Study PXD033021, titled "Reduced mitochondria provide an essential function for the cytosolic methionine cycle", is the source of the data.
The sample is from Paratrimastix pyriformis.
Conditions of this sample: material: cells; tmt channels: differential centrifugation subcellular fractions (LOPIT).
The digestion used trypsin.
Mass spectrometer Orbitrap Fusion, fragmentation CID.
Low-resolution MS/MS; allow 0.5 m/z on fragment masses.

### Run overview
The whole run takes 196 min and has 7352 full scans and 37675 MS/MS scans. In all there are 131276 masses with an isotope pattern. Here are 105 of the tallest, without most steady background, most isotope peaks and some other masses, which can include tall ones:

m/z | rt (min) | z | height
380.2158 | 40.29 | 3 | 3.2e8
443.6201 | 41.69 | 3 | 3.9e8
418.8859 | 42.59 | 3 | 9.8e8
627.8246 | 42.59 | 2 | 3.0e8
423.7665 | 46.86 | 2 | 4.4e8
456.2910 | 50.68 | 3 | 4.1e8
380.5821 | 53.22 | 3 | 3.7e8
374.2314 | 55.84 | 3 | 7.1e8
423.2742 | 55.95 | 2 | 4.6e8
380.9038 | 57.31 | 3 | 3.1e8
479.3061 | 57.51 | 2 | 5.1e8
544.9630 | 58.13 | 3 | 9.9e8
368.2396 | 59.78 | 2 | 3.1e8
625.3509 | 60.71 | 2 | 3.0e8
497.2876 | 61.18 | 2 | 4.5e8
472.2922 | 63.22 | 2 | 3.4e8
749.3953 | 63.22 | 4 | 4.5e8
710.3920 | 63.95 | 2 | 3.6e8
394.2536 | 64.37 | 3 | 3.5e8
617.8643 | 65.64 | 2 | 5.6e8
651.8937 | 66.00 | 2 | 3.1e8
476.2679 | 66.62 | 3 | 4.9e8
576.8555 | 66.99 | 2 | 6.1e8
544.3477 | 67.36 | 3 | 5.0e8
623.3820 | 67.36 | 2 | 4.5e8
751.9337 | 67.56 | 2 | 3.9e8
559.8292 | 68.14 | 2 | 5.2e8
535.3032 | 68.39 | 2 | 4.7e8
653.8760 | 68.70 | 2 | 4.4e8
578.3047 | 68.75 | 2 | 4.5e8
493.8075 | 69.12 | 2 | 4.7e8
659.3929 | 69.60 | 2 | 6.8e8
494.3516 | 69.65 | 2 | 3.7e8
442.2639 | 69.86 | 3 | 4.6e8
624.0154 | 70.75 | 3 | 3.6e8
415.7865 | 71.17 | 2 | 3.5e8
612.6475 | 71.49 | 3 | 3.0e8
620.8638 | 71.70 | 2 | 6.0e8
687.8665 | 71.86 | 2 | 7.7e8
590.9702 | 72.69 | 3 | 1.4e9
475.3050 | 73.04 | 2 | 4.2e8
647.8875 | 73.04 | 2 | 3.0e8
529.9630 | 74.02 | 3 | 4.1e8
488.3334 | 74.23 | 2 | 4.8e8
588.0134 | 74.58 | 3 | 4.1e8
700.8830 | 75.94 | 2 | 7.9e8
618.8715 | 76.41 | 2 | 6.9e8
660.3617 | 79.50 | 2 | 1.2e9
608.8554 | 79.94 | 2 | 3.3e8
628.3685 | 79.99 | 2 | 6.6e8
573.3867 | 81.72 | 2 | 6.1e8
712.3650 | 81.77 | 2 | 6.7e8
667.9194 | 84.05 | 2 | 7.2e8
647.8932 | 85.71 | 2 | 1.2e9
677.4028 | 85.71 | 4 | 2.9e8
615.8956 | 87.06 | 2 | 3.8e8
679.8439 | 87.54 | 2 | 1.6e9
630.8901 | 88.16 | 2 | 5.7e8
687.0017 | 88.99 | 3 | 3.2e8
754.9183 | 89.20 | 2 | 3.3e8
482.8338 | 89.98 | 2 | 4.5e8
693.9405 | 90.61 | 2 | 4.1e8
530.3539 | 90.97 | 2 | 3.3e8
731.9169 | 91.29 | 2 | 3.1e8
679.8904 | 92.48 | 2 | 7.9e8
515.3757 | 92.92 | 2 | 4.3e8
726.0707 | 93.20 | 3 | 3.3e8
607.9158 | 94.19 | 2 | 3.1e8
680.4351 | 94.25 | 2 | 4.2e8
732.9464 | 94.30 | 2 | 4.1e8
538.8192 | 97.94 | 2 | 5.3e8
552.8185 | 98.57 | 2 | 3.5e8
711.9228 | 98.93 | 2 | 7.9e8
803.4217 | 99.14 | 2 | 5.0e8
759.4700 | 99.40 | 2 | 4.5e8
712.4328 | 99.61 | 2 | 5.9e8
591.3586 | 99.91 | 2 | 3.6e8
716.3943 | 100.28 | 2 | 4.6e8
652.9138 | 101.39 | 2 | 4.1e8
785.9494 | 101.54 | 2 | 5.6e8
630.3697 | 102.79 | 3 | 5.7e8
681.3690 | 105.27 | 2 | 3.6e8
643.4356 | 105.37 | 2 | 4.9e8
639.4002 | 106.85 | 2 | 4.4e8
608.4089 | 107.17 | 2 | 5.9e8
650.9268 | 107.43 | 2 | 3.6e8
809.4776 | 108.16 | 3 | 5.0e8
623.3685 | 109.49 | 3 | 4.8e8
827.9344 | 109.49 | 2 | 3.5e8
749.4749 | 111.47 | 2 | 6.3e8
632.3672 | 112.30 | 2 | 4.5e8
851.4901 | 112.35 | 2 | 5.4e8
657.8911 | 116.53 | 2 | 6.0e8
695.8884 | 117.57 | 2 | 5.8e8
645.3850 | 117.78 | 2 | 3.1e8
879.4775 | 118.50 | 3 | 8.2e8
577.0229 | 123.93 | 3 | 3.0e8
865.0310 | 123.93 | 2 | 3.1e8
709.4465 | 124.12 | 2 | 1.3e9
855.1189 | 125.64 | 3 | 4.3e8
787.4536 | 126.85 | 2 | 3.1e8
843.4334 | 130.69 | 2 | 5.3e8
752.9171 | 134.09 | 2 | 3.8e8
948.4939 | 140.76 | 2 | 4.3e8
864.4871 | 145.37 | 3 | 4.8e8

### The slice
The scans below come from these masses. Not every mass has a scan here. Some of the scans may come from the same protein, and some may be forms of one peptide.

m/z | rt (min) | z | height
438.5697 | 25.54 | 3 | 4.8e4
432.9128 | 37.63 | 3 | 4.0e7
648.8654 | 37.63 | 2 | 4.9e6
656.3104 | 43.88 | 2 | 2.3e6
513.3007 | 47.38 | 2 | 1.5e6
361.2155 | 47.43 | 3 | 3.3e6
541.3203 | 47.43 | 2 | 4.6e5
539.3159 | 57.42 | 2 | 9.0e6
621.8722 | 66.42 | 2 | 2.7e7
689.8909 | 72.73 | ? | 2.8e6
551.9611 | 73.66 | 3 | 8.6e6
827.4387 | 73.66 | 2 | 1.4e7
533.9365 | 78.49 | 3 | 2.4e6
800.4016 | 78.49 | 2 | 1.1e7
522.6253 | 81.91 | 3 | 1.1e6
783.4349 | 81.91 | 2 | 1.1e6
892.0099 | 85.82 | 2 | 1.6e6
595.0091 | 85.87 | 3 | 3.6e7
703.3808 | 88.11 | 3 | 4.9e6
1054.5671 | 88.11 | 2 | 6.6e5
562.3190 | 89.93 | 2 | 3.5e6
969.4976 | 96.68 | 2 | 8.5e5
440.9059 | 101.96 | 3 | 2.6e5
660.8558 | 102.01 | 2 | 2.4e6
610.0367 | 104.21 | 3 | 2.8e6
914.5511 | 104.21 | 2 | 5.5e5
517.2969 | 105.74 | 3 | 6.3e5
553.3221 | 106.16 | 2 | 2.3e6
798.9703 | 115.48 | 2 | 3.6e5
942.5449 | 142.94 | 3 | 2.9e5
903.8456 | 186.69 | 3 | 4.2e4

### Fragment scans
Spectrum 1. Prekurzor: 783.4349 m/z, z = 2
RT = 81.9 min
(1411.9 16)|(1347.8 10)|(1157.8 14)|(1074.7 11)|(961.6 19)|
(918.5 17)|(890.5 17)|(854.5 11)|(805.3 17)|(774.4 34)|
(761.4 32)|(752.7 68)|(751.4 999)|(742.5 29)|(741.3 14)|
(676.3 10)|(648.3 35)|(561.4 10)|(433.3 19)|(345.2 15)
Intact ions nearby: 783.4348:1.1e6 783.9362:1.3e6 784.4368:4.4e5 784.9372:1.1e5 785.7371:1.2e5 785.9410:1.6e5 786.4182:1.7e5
Likeliest peptide: [+229.1629]-DM[+15.9949]LAEISQGK[+229.1629] (0.90)
Source protein: 60S ribosomal protein L12-A (PAPYR_9600, A0ABQ8UAS1)
Annotated peaks: p-H2O++ (774.4), y5+ (761.4), y2+ (433.3), b5+ (805.3), b6+ (918.5), y3+ (561.4)

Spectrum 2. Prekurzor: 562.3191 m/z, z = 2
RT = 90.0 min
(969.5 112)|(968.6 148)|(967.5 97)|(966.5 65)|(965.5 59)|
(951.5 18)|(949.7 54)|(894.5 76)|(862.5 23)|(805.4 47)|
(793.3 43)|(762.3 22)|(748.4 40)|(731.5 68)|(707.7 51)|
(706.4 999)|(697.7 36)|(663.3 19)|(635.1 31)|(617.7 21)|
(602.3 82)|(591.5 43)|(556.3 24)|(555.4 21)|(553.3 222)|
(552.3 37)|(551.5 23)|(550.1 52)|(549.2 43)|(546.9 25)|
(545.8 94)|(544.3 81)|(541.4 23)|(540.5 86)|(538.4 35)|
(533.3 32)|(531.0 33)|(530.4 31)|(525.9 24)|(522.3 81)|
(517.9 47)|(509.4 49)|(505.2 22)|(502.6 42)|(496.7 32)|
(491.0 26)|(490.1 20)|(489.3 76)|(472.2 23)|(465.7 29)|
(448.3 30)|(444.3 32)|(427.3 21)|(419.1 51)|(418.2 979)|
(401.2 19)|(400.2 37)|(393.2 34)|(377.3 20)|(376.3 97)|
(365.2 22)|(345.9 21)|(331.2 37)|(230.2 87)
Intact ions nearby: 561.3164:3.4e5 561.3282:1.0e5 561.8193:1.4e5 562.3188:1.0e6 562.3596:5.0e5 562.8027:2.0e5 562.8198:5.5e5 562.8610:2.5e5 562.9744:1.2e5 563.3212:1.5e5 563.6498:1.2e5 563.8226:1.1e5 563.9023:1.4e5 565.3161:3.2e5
Likeliest peptide: [+229.1629]-TLFDVGSR (0.99)
Source protein: Sister chromatid cohesion protein PDS5 B-B (PAPYR_274, A0ABQ8UVB2)
Annotated peaks: b4+ (706.4), y4+ (418.2), p-H2O++ (553.3), b7+ (949.7), y4+ M+1 (419.1), b5+ (805.4), y7+ (793.3), b3+ (591.5), y4-H2O+ (400.2), b1+ (331.2), y5+ (533.3), b2+ (444.3), b6+ (862.5), y6-NH3+ (663.3)

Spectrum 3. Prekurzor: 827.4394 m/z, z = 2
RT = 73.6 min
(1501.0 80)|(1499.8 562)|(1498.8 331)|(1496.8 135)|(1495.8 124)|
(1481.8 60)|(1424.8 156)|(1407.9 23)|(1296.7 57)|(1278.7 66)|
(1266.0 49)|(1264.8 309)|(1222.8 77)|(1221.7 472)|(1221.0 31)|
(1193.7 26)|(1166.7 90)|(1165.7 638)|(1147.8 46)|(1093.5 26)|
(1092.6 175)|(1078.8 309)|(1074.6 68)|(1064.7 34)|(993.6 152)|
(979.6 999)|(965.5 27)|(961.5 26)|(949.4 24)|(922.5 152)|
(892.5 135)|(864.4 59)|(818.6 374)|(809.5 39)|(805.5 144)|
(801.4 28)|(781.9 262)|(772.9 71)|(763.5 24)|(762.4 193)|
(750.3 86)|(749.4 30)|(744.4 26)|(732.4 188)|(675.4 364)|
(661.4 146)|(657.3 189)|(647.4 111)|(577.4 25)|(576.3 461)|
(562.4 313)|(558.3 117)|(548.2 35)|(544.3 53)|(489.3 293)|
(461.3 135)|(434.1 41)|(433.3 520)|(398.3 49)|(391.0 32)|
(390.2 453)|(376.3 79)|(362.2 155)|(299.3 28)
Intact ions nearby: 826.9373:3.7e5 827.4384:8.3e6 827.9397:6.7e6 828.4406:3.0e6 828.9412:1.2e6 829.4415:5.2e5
Likeliest peptide: [+229.1629]-C[+57.0215]VSVGC[+57.0215]TVEGK[+229.1629] (0.99)
Source protein: 60S ribosomal protein L12-A (PAPYR_9600, A0ABQ8UAS1)
Annotated peaks: y7+ (979.6), y9+ (1165.7), y2+ (433.3), b9+ (1221.7), b3+ (576.3), b1+ (390.2), p-H2O++ (818.6), b4+ (675.4), y3+ (562.4), y8+ (1078.8), y10+ (1264.8), b2+ (489.3), y5+ (762.4), b4-H2O+ (657.3), b5+ (732.4), b8+ (1092.6), a1+ (362.2), y6+ (922.5), b7+ (993.6), y4+ (661.4), b6+ (892.5), a2+ (461.3), b3-H2O+ (558.3), a4+ (647.4), y9+ M+1 (1166.7), y1+ (376.3), b9+ M+1 (1222.8), b8-H2O+ (1074.6), b10+ (1278.7), a6+ (864.4), y3-H2O+ (544.3), y2+ M+1 (434.1), a3+ (548.2), a8+ (1064.7), a7+ (965.5), y7-H2O+ (961.5), b8+ M+1 (1093.5), a9+ (1193.7), b3+ M+1 (577.4), y5+ M+1 (763.5)

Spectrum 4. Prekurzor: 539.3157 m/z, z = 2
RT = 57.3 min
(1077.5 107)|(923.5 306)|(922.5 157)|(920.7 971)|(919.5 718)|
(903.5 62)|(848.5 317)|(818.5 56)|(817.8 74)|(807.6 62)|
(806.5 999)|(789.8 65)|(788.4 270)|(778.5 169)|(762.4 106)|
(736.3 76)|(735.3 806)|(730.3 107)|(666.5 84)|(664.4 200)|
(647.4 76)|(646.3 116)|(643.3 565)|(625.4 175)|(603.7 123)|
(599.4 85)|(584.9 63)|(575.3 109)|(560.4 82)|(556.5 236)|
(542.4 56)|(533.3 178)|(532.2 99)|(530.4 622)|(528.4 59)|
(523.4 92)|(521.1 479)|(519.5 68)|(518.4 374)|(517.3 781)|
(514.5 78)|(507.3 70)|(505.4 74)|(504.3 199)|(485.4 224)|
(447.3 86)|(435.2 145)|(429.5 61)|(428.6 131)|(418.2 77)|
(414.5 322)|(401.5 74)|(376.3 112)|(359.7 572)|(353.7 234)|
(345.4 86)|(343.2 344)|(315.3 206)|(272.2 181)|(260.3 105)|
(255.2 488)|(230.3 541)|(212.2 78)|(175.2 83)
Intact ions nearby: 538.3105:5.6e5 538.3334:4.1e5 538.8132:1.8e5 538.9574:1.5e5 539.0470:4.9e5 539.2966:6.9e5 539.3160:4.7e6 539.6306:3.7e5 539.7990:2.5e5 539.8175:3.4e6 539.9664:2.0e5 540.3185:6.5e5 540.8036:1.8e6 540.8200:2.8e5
Likeliest peptide: [+229.1629]-LAQTYPR (0.90)
Source protein: Uncharacterized protein (PAPYR_1427, A0ABQ8USX2)
Annotated peaks: b5+ (806.5), y6+ (735.3), p-H2O++ (530.4), b4+ (643.3), y2-NH3+ (255.2), b1+ (343.2), b2+ (414.5), b5-H2O+ (788.4), a1+ (315.3), y5+ (664.4), y2+ (272.2), b4-H2O+ (625.4), a5+ (778.5), y3+ (435.2), y5-H2O+ (646.3), y1+ (175.2), a3+ (514.5), y3-NH3+ (418.2), y6+ M+1 (736.3), b6+ (903.5), b5+ M+1 (807.6), b3+ (542.4)

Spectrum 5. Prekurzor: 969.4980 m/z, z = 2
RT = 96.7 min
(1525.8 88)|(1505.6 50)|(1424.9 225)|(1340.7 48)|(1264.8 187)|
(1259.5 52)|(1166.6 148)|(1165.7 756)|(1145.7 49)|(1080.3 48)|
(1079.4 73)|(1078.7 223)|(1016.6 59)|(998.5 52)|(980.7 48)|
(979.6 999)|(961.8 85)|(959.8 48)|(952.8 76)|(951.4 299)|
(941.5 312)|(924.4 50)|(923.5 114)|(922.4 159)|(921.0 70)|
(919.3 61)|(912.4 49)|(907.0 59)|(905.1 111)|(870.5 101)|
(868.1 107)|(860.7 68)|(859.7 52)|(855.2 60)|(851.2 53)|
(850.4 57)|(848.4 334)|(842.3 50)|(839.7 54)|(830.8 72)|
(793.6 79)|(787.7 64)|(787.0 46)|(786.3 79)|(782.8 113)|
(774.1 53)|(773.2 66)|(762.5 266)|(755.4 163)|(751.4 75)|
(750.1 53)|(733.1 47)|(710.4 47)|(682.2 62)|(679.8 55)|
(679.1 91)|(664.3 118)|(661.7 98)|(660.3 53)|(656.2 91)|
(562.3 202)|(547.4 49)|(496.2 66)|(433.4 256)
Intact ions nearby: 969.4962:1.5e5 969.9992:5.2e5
Against scan 3, the neutral mass is about 284.12 Da heavier. Recurring here: that scan's y2+, y3+, y5+, y6+, y7+, y8+, y9+ and y10+. Moved by the same mass: that scan's b5+ to 1016.6 (b10+ here), b9+ to 1505.6 (b14+ here).
Likeliest peptide: EILGTC[+57.0215]VSVGC[+57.0215]TVEGK[+229.1629] (0.99)
Source protein: 60S ribosomal protein L12-A (PAPYR_9600, A0ABQ8UAS1)
Annotated peaks: y7+ (979.6), y9+ (1165.7), y14++ (848.4), b9-H2O+ (941.5), y5+ (762.5), y2+ (433.4), y11+ (1424.9), y8+ (1078.7), y3+ (562.3), y10+ (1264.8), b7-H2O+ (755.4), y6+ (922.4), y9+ M+1 (1166.6), y6+ M+1 (923.5), y15++ (905.1), b6-H2O+ (656.2), y12+ (1525.8), b10+ (1016.6), b10-H2O+ (998.5), b14+ (1505.6), y7+ M+1 (980.7)

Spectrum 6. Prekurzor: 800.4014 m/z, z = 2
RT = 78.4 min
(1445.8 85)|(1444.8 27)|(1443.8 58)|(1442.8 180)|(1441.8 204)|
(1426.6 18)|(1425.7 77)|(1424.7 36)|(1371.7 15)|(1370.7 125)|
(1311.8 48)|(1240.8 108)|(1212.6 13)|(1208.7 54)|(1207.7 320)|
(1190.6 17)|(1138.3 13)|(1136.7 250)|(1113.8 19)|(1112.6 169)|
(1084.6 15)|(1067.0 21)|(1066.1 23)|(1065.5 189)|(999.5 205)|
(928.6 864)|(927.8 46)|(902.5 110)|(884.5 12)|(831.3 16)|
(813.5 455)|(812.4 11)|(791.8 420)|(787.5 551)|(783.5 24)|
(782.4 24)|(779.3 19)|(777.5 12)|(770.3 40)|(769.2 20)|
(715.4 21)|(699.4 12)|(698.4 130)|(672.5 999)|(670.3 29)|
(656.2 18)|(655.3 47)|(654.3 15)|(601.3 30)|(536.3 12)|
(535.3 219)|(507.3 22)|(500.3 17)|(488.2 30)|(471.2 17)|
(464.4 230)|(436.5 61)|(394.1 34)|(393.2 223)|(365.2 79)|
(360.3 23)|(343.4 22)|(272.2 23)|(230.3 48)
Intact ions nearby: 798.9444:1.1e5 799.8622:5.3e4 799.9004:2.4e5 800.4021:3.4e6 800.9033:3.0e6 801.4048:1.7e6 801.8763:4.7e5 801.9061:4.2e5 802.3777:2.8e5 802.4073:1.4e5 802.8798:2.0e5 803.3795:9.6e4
Likeliest peptide: [+229.1629]-YAAYDDALQANR (0.99)
Source protein: Uncharacterized protein (PAPYR_1427, A0ABQ8USX2)
Annotated peaks: y6+ (672.5), b6+ (928.6), y7+ (787.5), b5+ (813.5), p-H2O++ (791.8), y11+ (1207.7), y10+ (1136.7), b2+ (464.4), b1+ (393.2), b3+ (535.3), b7+ (999.5), y9+ (1065.5), b8+ (1112.6), b4+ (698.4), y8+ (902.5), b9+ (1240.8), a1+ (365.2), b11+ (1425.7), a2+ (436.5), y11+ M+1 (1208.7), b10+ (1311.8), y6-NH3+ (655.3), b1+ M+1 (394.1), y4+ (488.2), y5+ (601.3), a4+ (670.3), y3+ (360.3), y2-NH3+ (272.2), y3-NH3+ (343.4), a3+ (507.3), b8+ M+1 (1113.8), y6-NH3+ M+1 (656.2), b11+ M+1 (1426.6), b4+ M+1 (699.4), b3+ M+1 (536.3), y8-H2O+ (884.5)

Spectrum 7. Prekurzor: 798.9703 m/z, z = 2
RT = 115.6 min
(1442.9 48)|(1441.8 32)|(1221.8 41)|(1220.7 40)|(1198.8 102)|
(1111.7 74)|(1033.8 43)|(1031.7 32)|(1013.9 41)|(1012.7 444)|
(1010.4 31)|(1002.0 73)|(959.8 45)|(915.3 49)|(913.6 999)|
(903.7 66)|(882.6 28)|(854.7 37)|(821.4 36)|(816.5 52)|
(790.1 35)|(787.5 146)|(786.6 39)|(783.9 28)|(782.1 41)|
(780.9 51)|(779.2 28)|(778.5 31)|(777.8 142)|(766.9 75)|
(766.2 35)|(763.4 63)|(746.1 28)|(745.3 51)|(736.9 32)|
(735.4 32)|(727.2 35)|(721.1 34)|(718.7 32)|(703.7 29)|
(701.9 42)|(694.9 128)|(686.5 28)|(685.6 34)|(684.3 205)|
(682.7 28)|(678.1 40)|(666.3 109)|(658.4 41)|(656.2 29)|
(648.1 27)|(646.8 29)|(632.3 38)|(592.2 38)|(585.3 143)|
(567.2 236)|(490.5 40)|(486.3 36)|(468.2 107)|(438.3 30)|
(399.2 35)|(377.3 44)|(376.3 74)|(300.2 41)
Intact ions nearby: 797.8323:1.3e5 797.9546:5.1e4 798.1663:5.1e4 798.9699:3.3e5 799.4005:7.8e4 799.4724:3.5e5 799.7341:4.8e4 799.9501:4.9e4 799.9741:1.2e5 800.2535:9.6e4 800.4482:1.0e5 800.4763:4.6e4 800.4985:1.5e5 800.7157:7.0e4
Likeliest peptide: VAEVSVVPSAASLVIR (0.99)
Source protein: 60S ribosomal protein L12-A (PAPYR_9600, A0ABQ8UAS1)
Annotated peaks: y9+ (913.6), y10+ (1012.7), b6-H2O+ (567.2), b7+ (684.3), b6+ (585.3), b5-H2O+ (468.2), y12+ (1198.8), y11+ (1111.7), b8-H2O+ (763.4), y8+ (816.5), b3+ (300.2), y6+ (658.4), y10+ M+1 (1013.9), b5+ (486.3), b4+ (399.2), p-H2O++ (790.1)

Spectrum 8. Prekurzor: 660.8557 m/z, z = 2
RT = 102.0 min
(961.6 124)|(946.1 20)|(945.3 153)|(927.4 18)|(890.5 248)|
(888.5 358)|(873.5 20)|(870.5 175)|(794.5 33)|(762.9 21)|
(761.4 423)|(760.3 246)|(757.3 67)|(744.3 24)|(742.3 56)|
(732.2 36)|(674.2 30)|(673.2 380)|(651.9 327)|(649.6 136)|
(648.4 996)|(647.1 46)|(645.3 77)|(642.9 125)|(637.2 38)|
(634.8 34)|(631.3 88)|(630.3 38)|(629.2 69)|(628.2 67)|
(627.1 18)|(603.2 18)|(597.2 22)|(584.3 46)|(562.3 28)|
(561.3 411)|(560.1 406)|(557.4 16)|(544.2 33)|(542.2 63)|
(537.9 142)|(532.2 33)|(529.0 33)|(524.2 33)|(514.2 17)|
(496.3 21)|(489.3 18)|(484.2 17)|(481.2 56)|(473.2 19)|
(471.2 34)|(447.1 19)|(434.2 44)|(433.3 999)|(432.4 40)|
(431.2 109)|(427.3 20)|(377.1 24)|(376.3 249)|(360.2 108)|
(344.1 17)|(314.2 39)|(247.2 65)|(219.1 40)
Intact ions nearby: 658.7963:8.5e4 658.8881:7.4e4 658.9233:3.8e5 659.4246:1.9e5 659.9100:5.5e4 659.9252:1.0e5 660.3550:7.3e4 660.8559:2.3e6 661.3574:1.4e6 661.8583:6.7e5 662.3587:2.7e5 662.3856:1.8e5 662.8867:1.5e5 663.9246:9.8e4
Relative to scan 1, the neutral mass is about 245.16 Da lighter. Shared peaks include scan 1's y2+, y3+ and y5+. Shifted by that mass: that scan's b5+ to 560.1, b6+ to 673.2.
Likeliest peptide: DMLAEISQGK[+229.1629] (0.99)
Source protein: 60S ribosomal protein L12-A (PAPYR_9600, A0ABQ8UAS1)
Annotated peaks: y2+ (433.3), y4+ (648.4), y5+ (761.4), y3+ (561.3), b5+ (560.1), b6+ (673.2), b8+ (888.5), p-H2O++ (651.9), y1+ (376.3), y6+ (890.5), b7+ (760.3), b8-H2O+ (870.5), b9+ (945.3), y8++ (537.9), y4+ M+1 (649.6), y7+ (961.6), b4+ (431.2), b3+ (360.2), y4-NH3+ (631.3), a6+ (645.3), b2+ (247.2), b5-H2O+ (542.2), y7++ (481.2), b7-H2O+ (742.3), y2+ M+1 (434.2), a2+ (219.1), y3-NH3+ (544.2), b6+ M+1 (674.2), y3+ M+1 (562.3), y1+ M+1 (377.1), y5-NH3+ (744.3), b9+ M+1 (946.1), b9-H2O+ (927.4)

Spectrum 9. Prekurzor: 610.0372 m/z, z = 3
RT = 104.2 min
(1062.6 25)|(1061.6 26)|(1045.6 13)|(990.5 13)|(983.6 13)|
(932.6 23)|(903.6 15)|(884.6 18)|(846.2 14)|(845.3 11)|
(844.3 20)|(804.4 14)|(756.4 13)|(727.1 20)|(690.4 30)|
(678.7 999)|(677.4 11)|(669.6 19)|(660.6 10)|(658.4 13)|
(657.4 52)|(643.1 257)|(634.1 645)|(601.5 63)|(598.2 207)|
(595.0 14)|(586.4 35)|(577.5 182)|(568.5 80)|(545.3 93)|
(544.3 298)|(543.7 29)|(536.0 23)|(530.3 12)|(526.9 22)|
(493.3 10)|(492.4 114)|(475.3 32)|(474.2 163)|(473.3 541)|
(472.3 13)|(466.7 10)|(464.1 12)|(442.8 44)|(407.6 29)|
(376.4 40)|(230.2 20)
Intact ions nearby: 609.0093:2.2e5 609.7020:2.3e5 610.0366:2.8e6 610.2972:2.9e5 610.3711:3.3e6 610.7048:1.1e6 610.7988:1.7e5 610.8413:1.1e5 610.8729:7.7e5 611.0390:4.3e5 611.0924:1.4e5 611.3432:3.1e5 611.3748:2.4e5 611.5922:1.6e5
Likeliest peptide: [+229.1629]-AVGGEVAAVSTLAPK[+229.1629] (0.99)
Source protein: 60S ribosomal protein L12-A (PAPYR_9600, A0ABQ8UAS1)
Annotated peaks: b13++ (678.7), b12-H2O++ (634.1), y2+ (473.3), y3+ (544.3), b12++ (643.1), b11-H2O++ (577.5), y2+ M+1 (474.2), b9++ (492.4), y3+ M+1 (545.3), y4+ (657.4), b8++ (442.8), y1+ (376.4), b11++ (586.4), y9++ (543.7), b10++ (536.0), b10-H2O++ (526.9), b14++ (727.1), y4+ M+1 (658.4), b9+ (983.6)

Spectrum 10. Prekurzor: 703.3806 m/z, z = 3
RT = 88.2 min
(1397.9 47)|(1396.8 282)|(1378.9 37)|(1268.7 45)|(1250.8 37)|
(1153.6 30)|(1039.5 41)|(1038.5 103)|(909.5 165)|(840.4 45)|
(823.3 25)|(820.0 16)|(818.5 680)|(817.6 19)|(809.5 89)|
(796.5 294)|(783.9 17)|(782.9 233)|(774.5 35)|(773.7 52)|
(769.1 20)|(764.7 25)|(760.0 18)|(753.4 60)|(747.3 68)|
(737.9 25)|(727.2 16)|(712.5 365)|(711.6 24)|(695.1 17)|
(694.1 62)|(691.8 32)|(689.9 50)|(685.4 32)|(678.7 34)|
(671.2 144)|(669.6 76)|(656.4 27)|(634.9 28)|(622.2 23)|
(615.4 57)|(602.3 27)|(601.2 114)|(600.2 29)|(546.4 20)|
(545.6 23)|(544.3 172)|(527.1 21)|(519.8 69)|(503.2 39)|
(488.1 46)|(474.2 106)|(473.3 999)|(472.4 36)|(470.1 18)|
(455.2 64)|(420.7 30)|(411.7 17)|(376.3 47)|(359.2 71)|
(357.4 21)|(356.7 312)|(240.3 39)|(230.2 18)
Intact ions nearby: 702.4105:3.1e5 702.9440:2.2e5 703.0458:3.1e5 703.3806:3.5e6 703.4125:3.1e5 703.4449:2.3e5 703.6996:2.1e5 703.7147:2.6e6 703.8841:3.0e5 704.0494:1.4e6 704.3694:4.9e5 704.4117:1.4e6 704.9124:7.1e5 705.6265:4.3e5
Likeliest peptide: [+229.1629]-ESGPPVLEDDQPAAPK[+229.1629] (0.99)
Source protein: Sister chromatid cohesion protein PDS5 B-B (PAPYR_274, A0ABQ8UVB2)
Annotated peaks: y2+ (473.3), b14++ (818.5), y5+ (712.5), y5++ (356.7), b6+ (796.5), b11+ (1396.8), b13++ (782.9), y3+ (544.3), b7+ (909.5), y2+ M+1 (474.2), b8+ (1038.5), b14-H2O++ (809.5), b8++ (519.8), b12++ (747.3), y4+ (615.4), b11-H2O++ (689.9), b11+ M+1 (1397.9), y1+ (376.3), y6+ (840.4), b10+ (1268.7), b8+ M+1 (1039.5), b3+ (503.2), b9+ (1153.6), b10++ (634.9)

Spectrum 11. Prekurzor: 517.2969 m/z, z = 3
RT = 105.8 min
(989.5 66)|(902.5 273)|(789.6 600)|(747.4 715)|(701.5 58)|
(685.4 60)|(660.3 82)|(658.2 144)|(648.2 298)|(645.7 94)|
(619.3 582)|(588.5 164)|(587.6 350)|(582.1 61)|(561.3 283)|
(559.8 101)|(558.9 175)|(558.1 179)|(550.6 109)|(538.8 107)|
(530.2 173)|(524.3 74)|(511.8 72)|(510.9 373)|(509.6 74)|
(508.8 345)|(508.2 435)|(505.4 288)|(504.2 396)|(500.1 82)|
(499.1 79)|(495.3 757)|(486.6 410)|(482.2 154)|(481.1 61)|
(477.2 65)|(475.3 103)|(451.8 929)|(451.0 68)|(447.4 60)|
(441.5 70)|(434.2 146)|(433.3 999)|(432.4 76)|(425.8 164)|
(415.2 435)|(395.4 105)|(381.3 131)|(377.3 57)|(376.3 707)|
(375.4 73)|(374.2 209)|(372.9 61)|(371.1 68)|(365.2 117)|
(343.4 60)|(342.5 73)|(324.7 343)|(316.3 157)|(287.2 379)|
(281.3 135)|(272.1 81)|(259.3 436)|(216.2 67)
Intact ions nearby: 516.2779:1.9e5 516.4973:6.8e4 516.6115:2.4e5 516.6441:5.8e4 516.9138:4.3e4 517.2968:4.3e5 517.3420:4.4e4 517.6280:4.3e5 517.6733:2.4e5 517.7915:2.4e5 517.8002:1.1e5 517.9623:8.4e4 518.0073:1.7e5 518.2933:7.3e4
Relative to scan 8, the neutral mass is about 229.17 Da heavier. The peaks in common include scan 8's y1+, y2+ and y3+. Shifted by that mass: scan 8's b4+ to 660.3, b6+ to 902.5, b7+ to 989.5.
Likeliest peptide: [+229.1629]-DMLAEISQGK[+229.1629] (0.90)
Source protein: 60S ribosomal protein L12-A (PAPYR_9600, A0ABQ8UAS1)
Annotated peaks: y2+ (433.3), b6++ (451.8), b7++ (495.3), y1+ (376.3), y2-H2O+ (415.2), b9++ (587.6), y4++ (324.7), y3+ (561.3), b6+ (902.5), y2+ M+1 (434.2), y3++ (281.3), y5++ (381.3), b5++ (395.4), b4+ (660.3), b7+ (989.5), y1+ M+1 (377.3)

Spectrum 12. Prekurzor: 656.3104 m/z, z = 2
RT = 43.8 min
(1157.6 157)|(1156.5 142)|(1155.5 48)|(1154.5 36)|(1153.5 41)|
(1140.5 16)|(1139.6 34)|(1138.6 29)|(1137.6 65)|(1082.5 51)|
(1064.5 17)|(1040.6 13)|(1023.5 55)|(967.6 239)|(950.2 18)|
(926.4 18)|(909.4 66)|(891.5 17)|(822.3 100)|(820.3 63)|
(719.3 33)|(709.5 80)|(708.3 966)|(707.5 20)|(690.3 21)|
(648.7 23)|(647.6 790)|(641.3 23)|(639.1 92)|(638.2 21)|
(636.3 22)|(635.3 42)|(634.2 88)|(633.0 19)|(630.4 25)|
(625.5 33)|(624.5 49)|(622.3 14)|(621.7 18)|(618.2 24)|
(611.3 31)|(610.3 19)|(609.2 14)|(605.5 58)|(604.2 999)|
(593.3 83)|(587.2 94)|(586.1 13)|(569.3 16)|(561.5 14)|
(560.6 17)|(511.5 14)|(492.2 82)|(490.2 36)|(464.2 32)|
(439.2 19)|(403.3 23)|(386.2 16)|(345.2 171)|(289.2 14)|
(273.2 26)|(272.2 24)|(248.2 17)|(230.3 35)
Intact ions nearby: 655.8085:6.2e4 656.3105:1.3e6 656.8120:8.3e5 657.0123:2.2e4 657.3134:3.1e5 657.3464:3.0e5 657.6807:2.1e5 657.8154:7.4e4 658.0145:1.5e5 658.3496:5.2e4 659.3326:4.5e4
Likeliest peptide: [+229.1629]-DFTDNSNNR (0.99)
Source protein: Heterogeneous nuclear ribonucleoprotein L (PAPYR_4141, A0ABQ8UKL2)
Annotated peaks: y5+ (604.2), b4+ (708.3), p-H2O++ (647.6), y8+ (967.6), b1+ (345.2), b5+ (822.3), y5-NH3+ (587.2), b3+ (593.3), b2+ (492.2), b6+ (909.4), b8+ (1137.6), y7+ (820.3), b7+ (1023.5), y4+ (490.2), y6+ (719.3), a2+ (464.2), b8+ M+1 (1138.6), y3+ (403.3), b4-H2O+ (690.3)

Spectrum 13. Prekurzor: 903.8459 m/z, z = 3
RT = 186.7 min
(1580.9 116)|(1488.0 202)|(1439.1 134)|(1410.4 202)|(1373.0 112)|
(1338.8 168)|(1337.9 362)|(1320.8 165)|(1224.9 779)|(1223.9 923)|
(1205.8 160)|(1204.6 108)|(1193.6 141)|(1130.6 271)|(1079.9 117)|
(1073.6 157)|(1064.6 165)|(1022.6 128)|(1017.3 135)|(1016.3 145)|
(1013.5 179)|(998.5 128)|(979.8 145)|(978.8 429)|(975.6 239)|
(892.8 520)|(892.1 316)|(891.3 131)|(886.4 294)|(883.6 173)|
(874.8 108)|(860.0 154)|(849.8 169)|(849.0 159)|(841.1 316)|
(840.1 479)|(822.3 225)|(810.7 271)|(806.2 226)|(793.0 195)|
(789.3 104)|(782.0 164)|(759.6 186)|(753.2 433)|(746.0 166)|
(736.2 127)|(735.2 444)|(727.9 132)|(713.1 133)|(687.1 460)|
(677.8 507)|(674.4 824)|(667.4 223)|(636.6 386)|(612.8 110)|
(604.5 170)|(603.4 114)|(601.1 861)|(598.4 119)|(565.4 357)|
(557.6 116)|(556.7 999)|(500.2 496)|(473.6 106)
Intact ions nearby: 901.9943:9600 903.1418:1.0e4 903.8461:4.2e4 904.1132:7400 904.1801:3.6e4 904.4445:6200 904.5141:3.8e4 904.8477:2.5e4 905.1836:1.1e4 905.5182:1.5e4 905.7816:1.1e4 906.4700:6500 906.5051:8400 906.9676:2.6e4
Likeliest peptide: [+229.1629]-LFALPGSTLAATNPLLFSTW[+3.9949]LSR (0.35)
Source protein: Sister chromatid cohesion protein PDS5 B-B (PAPYR_274, A0ABQ8UVB2), if the peptide is right
Annotated peaks: y10+ (1223.9), b10++ (601.1), b4+ (674.4), b15-H2O++ (840.1), b12++ (687.1), b13-H2O++ (735.2), y6+ (753.2), b11++ (636.6), y11+ (1337.9), y4+ (565.4), b6-H2O+ (810.7), y8+ (1013.5), y11+ M+1 (1338.8), y10-H2O+ (1205.8), b15++ (849.0), b18++ (1022.6), y14+ (1580.9), b12+ (1373.0)

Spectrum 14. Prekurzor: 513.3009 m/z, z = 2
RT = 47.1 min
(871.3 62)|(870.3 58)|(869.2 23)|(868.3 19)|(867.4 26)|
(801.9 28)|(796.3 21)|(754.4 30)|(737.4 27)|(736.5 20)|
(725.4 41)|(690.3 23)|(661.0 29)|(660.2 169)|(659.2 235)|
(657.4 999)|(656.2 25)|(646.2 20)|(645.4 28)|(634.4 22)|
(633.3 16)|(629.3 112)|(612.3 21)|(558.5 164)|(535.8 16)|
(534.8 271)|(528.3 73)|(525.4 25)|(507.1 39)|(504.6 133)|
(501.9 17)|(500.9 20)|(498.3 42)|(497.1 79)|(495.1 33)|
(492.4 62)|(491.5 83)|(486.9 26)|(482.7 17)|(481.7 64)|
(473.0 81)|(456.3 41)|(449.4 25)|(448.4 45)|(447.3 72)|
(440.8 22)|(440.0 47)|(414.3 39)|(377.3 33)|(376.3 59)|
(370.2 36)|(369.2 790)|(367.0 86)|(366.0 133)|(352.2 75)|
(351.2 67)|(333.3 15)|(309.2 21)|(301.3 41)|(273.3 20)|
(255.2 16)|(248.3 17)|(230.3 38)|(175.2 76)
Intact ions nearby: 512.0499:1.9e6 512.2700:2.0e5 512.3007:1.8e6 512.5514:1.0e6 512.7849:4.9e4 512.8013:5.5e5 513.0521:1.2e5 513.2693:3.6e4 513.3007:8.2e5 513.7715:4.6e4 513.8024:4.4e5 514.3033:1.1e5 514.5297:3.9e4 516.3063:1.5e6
Likeliest peptide: [+229.1629]-ALNEPPR (0.99)
Source protein: 60S ribosomal protein L12-A (PAPYR_9600, A0ABQ8UAS1)
Annotated peaks: b4+ (657.4), y3+ (369.2), p-H2O++ (504.6), a4+ (629.3), y1+ (175.2), y3-NH3+ (352.2), b3+ (528.3), y3-H2O+ (351.2), y6+ (725.4), b1+ (301.3), b2+ (414.3), y3+ M+1 (370.2), b5+ (754.4), b5-NH3+ (737.4), y5+ (612.3), a1+ (273.3), b5-H2O+ (736.5)

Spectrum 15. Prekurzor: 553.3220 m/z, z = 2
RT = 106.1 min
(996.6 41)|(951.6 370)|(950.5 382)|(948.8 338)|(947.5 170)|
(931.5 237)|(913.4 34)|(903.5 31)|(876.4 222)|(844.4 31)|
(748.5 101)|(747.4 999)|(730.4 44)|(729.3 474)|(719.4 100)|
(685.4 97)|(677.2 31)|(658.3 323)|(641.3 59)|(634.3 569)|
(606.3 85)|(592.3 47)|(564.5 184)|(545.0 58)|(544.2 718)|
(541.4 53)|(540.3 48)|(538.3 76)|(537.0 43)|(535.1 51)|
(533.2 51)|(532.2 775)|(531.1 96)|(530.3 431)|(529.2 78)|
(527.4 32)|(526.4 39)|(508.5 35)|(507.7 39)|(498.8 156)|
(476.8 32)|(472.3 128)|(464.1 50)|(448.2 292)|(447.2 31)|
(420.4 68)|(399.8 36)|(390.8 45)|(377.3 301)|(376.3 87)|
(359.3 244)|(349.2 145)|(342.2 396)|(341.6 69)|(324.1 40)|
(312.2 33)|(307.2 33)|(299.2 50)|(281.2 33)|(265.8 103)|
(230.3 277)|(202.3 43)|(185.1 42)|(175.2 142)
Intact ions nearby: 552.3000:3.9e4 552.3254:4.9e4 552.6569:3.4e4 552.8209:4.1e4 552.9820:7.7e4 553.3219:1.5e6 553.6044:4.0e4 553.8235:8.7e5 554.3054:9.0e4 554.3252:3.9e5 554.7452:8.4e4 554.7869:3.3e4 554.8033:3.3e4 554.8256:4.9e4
Likeliest peptide: [+229.1629]-FAWIPSR (0.99)
Source protein: Sister chromatid cohesion protein PDS5 B-B (PAPYR_274, A0ABQ8UVB2)
Annotated peaks: b4+ (747.4), p-H2O++ (544.2), b3+ (634.3), y6+ (729.3), y5+ (658.3), b1+ (377.3), b2+ (448.2), y3+ (359.3), b6+ (931.5), a1+ (349.2), y1+ (175.2), y4+ (472.3), b4+ M+1 (748.5), a4+ (719.4), a3+ (606.3), y5-NH3+ (641.3), y6+ M+1 (730.4), b6-H2O+ (913.4), a6+ (903.5), b5+ (844.4)

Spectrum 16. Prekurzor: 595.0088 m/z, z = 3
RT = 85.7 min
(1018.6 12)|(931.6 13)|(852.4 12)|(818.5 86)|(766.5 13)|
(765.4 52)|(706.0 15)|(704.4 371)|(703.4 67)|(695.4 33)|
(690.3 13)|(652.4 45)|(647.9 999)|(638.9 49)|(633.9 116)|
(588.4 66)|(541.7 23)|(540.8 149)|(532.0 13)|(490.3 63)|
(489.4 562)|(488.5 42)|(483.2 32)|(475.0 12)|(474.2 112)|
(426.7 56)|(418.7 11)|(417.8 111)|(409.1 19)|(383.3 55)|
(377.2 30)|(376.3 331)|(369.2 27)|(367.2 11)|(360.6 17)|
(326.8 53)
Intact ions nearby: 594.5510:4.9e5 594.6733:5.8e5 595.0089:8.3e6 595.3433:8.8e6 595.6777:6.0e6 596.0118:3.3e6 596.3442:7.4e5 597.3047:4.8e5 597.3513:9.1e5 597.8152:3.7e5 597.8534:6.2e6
Likeliest peptide: [+229.1629]-HNGNISLDDVIK[+229.1629] (0.99)
Source protein: 60S ribosomal protein L12-A (PAPYR_9600, A0ABQ8UAS1)
Annotated peaks: b10++ (647.9), y2+ (489.4), b11++ (704.4), y1+ (376.3), b8++ (540.8), b7-H2O++ (474.2), b6-H2O++ (417.8), y5+ (818.5), y4+ (703.4), y3+ (588.4), y2+ M+1 (490.3), b6++ (426.7), b5++ (383.3), b4++ (326.8), b5+ (765.4), b10-H2O++ (638.9), b4+ (652.4), b11-H2O++ (695.4), b7++ (483.2), y1+ M+1 (377.2), b5+ M+1 (766.5), y6+ (931.6), b6+ (852.4), y7+ (1018.6), b1+ (367.2)

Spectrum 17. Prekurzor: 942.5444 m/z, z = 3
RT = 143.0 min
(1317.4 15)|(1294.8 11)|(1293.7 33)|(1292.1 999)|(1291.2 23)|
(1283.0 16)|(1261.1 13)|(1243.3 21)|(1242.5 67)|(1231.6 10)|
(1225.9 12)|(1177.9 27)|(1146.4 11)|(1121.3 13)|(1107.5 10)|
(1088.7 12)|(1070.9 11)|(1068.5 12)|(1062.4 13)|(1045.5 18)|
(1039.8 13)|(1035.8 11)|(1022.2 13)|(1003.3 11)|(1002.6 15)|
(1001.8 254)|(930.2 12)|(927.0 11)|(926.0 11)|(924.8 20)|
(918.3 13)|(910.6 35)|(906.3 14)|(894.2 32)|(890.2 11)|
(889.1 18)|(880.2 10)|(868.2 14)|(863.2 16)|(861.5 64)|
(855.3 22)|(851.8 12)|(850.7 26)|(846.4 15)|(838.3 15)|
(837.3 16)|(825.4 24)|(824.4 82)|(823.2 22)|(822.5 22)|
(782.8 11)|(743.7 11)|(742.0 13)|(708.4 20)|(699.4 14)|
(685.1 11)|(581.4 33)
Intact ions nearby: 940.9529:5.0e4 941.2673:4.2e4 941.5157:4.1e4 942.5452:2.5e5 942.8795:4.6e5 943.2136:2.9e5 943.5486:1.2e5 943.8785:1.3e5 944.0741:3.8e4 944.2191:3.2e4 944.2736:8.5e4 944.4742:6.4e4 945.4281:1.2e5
Likeliest peptide: [+229.1629]-ATFNPNLTITIAGTK[+229.1629]PAALEVPQ (0.90)
Source protein: Uncharacterized protein (PAPYR_1427, A0ABQ8USX2)
Annotated peaks: b21++ (1292.1), b15++ (1001.8), y8+ (824.4), b20++ (1242.5), b19++ (1177.9), y8+ M+1 (825.4), b14++ (823.2)

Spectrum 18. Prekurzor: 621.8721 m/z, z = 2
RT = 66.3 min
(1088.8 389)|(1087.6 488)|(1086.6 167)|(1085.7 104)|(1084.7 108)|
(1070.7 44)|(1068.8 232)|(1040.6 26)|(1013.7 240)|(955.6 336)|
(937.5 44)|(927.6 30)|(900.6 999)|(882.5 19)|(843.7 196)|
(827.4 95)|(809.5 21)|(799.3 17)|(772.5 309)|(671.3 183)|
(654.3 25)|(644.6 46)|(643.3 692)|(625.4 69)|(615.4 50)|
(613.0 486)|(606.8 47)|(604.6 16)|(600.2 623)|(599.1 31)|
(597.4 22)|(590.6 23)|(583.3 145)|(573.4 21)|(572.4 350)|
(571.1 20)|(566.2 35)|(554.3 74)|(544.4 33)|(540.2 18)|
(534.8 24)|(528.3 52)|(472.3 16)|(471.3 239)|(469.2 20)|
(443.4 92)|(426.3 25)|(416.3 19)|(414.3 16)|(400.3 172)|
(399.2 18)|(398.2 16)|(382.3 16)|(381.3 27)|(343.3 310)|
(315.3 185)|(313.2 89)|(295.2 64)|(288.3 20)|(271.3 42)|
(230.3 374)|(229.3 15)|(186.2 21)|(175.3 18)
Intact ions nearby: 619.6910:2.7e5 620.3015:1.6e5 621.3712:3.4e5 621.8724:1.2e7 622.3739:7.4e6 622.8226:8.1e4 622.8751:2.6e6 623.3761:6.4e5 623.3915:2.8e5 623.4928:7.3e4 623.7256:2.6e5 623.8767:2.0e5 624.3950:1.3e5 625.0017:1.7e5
Likeliest peptide: [+229.1629]-LGATAPSQIR (0.99)
Source protein: Heterogeneous nuclear ribonucleoprotein L (PAPYR_4141, A0ABQ8UKL2)
Annotated peaks: y9+ (900.6), b5+ (643.3), y5+ (600.2), p-H2O++ (613.0), b4+ (572.4), b8+ (955.6), b1+ (343.3), y7+ (772.5), b3+ (471.3), b9+ (1068.8), y8+ (843.7), a1+ (315.3), y6+ (671.3), b2+ (400.3), y5-NH3+ (583.3), b7+ (827.4), a3+ (443.4), b4-H2O+ (554.3), b5-H2O+ (625.4), a5+ (615.4), b8-H2O+ (937.5), y2-NH3+ (271.3), a4+ (544.4), a8+ (927.6), a9+ (1040.6), y6-NH3+ (654.3), b7-H2O+ (809.5), b4+ M+1 (573.4), y2+ (288.3), y3+ (416.3), b3+ M+1 (472.3)

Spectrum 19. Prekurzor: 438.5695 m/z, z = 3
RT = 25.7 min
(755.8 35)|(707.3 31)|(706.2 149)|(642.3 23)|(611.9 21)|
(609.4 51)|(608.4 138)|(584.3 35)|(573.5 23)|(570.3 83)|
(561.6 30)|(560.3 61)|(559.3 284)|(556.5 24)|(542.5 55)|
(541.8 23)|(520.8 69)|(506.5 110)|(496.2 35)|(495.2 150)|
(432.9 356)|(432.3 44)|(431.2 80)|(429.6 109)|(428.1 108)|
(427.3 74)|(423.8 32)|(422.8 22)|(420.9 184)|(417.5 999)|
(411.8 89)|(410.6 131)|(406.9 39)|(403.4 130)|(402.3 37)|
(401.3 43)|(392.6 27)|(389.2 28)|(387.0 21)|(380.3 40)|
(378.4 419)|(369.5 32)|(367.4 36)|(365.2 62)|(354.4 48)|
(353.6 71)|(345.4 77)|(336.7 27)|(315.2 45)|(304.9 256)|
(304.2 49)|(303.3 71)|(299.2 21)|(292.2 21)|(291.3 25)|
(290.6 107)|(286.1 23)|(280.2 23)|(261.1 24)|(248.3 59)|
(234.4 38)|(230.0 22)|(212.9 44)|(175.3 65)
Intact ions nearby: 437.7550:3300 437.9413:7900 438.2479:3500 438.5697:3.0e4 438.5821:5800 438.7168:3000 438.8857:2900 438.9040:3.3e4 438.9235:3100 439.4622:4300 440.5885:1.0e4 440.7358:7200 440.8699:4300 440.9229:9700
Likeliest peptide: [+229.1629]-HGALM[+15.9949]QQQR (0.99)
Source protein: Sister chromatid cohesion protein PDS5 B-B (PAPYR_274, A0ABQ8UVB2)
Annotated peaks: b5++ (378.4), p-H2O+++ (432.9), y4+ (559.3), b4++ (304.9), b3+ (495.2), y5+ (706.2), b4+ (608.4), y6++ (410.6), b7++ (506.5), b8++ (570.3), y3+ (431.2), y2+ (303.3), y4+ M+1 (560.3), b4+ M+1 (609.4), b3+ M+1 (496.2), y5+ M+1 (707.3)

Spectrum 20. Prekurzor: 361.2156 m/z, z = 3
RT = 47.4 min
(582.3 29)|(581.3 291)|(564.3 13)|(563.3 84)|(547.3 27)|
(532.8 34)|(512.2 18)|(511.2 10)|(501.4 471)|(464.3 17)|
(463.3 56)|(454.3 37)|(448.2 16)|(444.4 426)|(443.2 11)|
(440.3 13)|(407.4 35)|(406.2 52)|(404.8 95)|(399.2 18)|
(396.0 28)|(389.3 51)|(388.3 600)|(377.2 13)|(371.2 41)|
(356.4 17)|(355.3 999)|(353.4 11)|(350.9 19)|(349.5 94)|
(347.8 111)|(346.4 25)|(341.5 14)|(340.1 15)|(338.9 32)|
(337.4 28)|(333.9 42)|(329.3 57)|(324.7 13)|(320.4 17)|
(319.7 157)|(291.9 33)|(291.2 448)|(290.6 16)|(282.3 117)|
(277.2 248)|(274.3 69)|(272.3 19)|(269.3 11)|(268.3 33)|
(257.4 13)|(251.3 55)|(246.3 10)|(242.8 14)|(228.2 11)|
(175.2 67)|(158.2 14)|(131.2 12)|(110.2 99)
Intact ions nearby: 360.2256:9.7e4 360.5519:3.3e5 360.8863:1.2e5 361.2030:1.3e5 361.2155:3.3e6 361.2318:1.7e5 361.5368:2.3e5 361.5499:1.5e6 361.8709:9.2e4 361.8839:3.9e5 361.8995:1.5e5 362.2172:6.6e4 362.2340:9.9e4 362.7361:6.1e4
Likeliest peptide: [+229.1629]-VDHLNVR (0.99)
Source protein: Heterogeneous nuclear ribonucleoprotein L (PAPYR_4141, A0ABQ8UKL2)
Annotated peaks: p-H2O+++ (355.3), y3+ (388.3), y4+ (501.4), b3++ (291.2), b2+ (444.4), b3+ (581.3), y5++ (319.7), b3-H2O++ (282.3), b4++ (347.8), imm. H (110.2), b5++ (404.8), b3-H2O+ (563.3), y2+ (274.3), y1+ (175.2), b1+ (329.3), y4++ (251.3), y3+ M+1 (389.3), y3-NH3+ (371.2), b6++ (454.3), b3+ M+1 (582.3), b3-H2O+ M+1 (564.3)

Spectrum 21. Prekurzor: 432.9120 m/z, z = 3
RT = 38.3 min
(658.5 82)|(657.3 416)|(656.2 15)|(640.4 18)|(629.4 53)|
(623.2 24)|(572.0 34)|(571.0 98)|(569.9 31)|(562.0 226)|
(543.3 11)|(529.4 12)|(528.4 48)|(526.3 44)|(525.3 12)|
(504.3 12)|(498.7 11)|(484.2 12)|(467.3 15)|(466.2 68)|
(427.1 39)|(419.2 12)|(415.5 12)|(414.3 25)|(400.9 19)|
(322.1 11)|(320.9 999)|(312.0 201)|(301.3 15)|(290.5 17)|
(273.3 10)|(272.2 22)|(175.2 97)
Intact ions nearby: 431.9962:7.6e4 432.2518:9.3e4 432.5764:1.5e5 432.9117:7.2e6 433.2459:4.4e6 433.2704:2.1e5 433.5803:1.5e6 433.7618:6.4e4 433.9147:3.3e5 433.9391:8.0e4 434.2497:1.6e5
Against scan 14, this peptide measures about 271.13 Da heavier. Recurring here: scan 14's b2+, b3+, b4+ and y1+.
Likeliest peptide: [+229.1629]-ALNEPPRDR (0.99)
Source protein: 60S ribosomal protein L12-A (PAPYR_9600, A0ABQ8UAS1)
Annotated peaks: y5++ (320.9), b4+ (657.3), b8++ (562.0), y5-H2O++ (312.0), y1+ (175.2), b4+ M+1 (658.5), b3+ (528.4), y4-NH3+ (526.3), p-H2O+++ (427.1), b2+ (414.3), b3+ M+1 (529.4)

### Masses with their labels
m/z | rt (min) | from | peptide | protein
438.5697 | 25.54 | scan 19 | [+229.1629]-HGALM[+15.9949]QQQR | Sister chromatid cohesion protein PDS5 B-B (A0ABQ8UVB2)
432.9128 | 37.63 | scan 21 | [+229.1629]-ALNEPPRDR | 60S ribosomal protein L12-A (A0ABQ8UAS1)
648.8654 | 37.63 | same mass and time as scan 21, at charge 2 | [+229.1629]-ALNEPPRDR | 60S ribosomal protein L12-A (A0ABQ8UAS1)
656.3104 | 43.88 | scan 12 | [+229.1629]-DFTDNSNNR | Heterogeneous nuclear ribonucleoprotein L (A0ABQ8UKL2)
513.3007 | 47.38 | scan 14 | [+229.1629]-ALNEPPR | 60S ribosomal protein L12-A (A0ABQ8UAS1)
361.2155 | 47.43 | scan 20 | [+229.1629]-VDHLNVR | Heterogeneous nuclear ribonucleoprotein L (A0ABQ8UKL2)
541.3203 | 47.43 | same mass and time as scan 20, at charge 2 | [+229.1629]-VDHLNVR | Heterogeneous nuclear ribonucleoprotein L (A0ABQ8UKL2)
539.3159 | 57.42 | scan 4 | [+229.1629]-LAQTYPR | Uncharacterized protein (A0ABQ8USX2)
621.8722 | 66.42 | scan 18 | [+229.1629]-LGATAPSQIR | Heterogeneous nuclear ribonucleoprotein L (A0ABQ8UKL2)
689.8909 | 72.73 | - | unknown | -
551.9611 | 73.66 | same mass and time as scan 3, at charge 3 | [+229.1629]-C[+57.0215]VSVGC[+57.0215]TVEGK[+229.1629] | 60S ribosomal protein L12-A (A0ABQ8UAS1)
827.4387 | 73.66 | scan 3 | [+229.1629]-C[+57.0215]VSVGC[+57.0215]TVEGK[+229.1629] | 60S ribosomal protein L12-A (A0ABQ8UAS1)
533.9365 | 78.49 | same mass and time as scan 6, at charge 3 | [+229.1629]-YAAYDDALQANR | Uncharacterized protein (A0ABQ8USX2)
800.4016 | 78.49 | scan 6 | [+229.1629]-YAAYDDALQANR | Uncharacterized protein (A0ABQ8USX2)
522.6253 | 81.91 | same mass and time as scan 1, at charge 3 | [+229.1629]-DM[+15.9949]LAEISQGK[+229.1629] | 60S ribosomal protein L12-A (A0ABQ8UAS1)
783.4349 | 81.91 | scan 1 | [+229.1629]-DM[+15.9949]LAEISQGK[+229.1629] | 60S ribosomal protein L12-A (A0ABQ8UAS1)
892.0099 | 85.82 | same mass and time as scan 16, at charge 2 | [+229.1629]-HNGNISLDDVIK[+229.1629] | 60S ribosomal protein L12-A (A0ABQ8UAS1)
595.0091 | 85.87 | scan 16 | [+229.1629]-HNGNISLDDVIK[+229.1629] | 60S ribosomal protein L12-A (A0ABQ8UAS1)
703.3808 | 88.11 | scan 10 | [+229.1629]-ESGPPVLEDDQPAAPK[+229.1629] | Sister chromatid cohesion protein PDS5 B-B (A0ABQ8UVB2)
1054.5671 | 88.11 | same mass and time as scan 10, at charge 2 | [+229.1629]-ESGPPVLEDDQPAAPK[+229.1629] | Sister chromatid cohesion protein PDS5 B-B (A0ABQ8UVB2)
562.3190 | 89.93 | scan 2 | [+229.1629]-TLFDVGSR | Sister chromatid cohesion protein PDS5 B-B (A0ABQ8UVB2)
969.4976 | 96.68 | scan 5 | EILGTC[+57.0215]VSVGC[+57.0215]TVEGK[+229.1629] | 60S ribosomal protein L12-A (A0ABQ8UAS1)
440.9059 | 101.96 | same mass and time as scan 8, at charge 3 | DMLAEISQGK[+229.1629] | 60S ribosomal protein L12-A (A0ABQ8UAS1)
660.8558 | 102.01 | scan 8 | DMLAEISQGK[+229.1629] | 60S ribosomal protein L12-A (A0ABQ8UAS1)
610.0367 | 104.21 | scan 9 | [+229.1629]-AVGGEVAAVSTLAPK[+229.1629] | 60S ribosomal protein L12-A (A0ABQ8UAS1)
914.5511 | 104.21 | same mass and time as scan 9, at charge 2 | [+229.1629]-AVGGEVAAVSTLAPK[+229.1629] | 60S ribosomal protein L12-A (A0ABQ8UAS1)
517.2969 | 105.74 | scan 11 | [+229.1629]-DMLAEISQGK[+229.1629] | 60S ribosomal protein L12-A (A0ABQ8UAS1)
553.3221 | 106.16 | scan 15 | [+229.1629]-FAWIPSR | Sister chromatid cohesion protein PDS5 B-B (A0ABQ8UVB2)
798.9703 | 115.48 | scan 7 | VAEVSVVPSAASLVIR | 60S ribosomal protein L12-A (A0ABQ8UAS1)
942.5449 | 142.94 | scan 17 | [+229.1629]-ATFNPNLTITIAGTK[+229.1629]PAALEVPQ | Uncharacterized protein (A0ABQ8USX2)
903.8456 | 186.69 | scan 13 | [+229.1629]-LFALPGSTLAATNPLLFSTW[+3.9949]LSR (only a guess) | Sister chromatid cohesion protein PDS5 B-B (A0ABQ8UVB2), if the peptide is right

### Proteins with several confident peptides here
- Scans 1, 3, 5, 7, 8, 9, 11, 14, 16 and 21: 8 peptides of 60S ribosomal protein L12-A (PAPYR_9600, A0ABQ8UAS1). These scans cover residues 17-31, 68-92, 100-111, 131-146 and 150-159 of its 165 residues.
- Scans 2, 10, 15 and 19: 4 peptides of Sister chromatid cohesion protein PDS5 B-B (PAPYR_274, A0ABQ8UVB2). These scans cover residues 193-200, 510-516, 1390-1398 and 1616-1631 of its 1947 residues. Scan 13 may belong here too.
- Scans 4, 6 and 17: 3 peptides of Uncharacterized protein (PAPYR_1427, A0ABQ8USX2). These scans cover residues 512-534, 845-851 and 909-920 of its 1196 residues.
- Scans 12, 18 and 20: 3 peptides of Heterogeneous nuclear ribonucleoprotein L (PAPYR_4141, A0ABQ8UKL2). These scans cover residues 197-203, 407-415 and 455-464 of its 530 residues.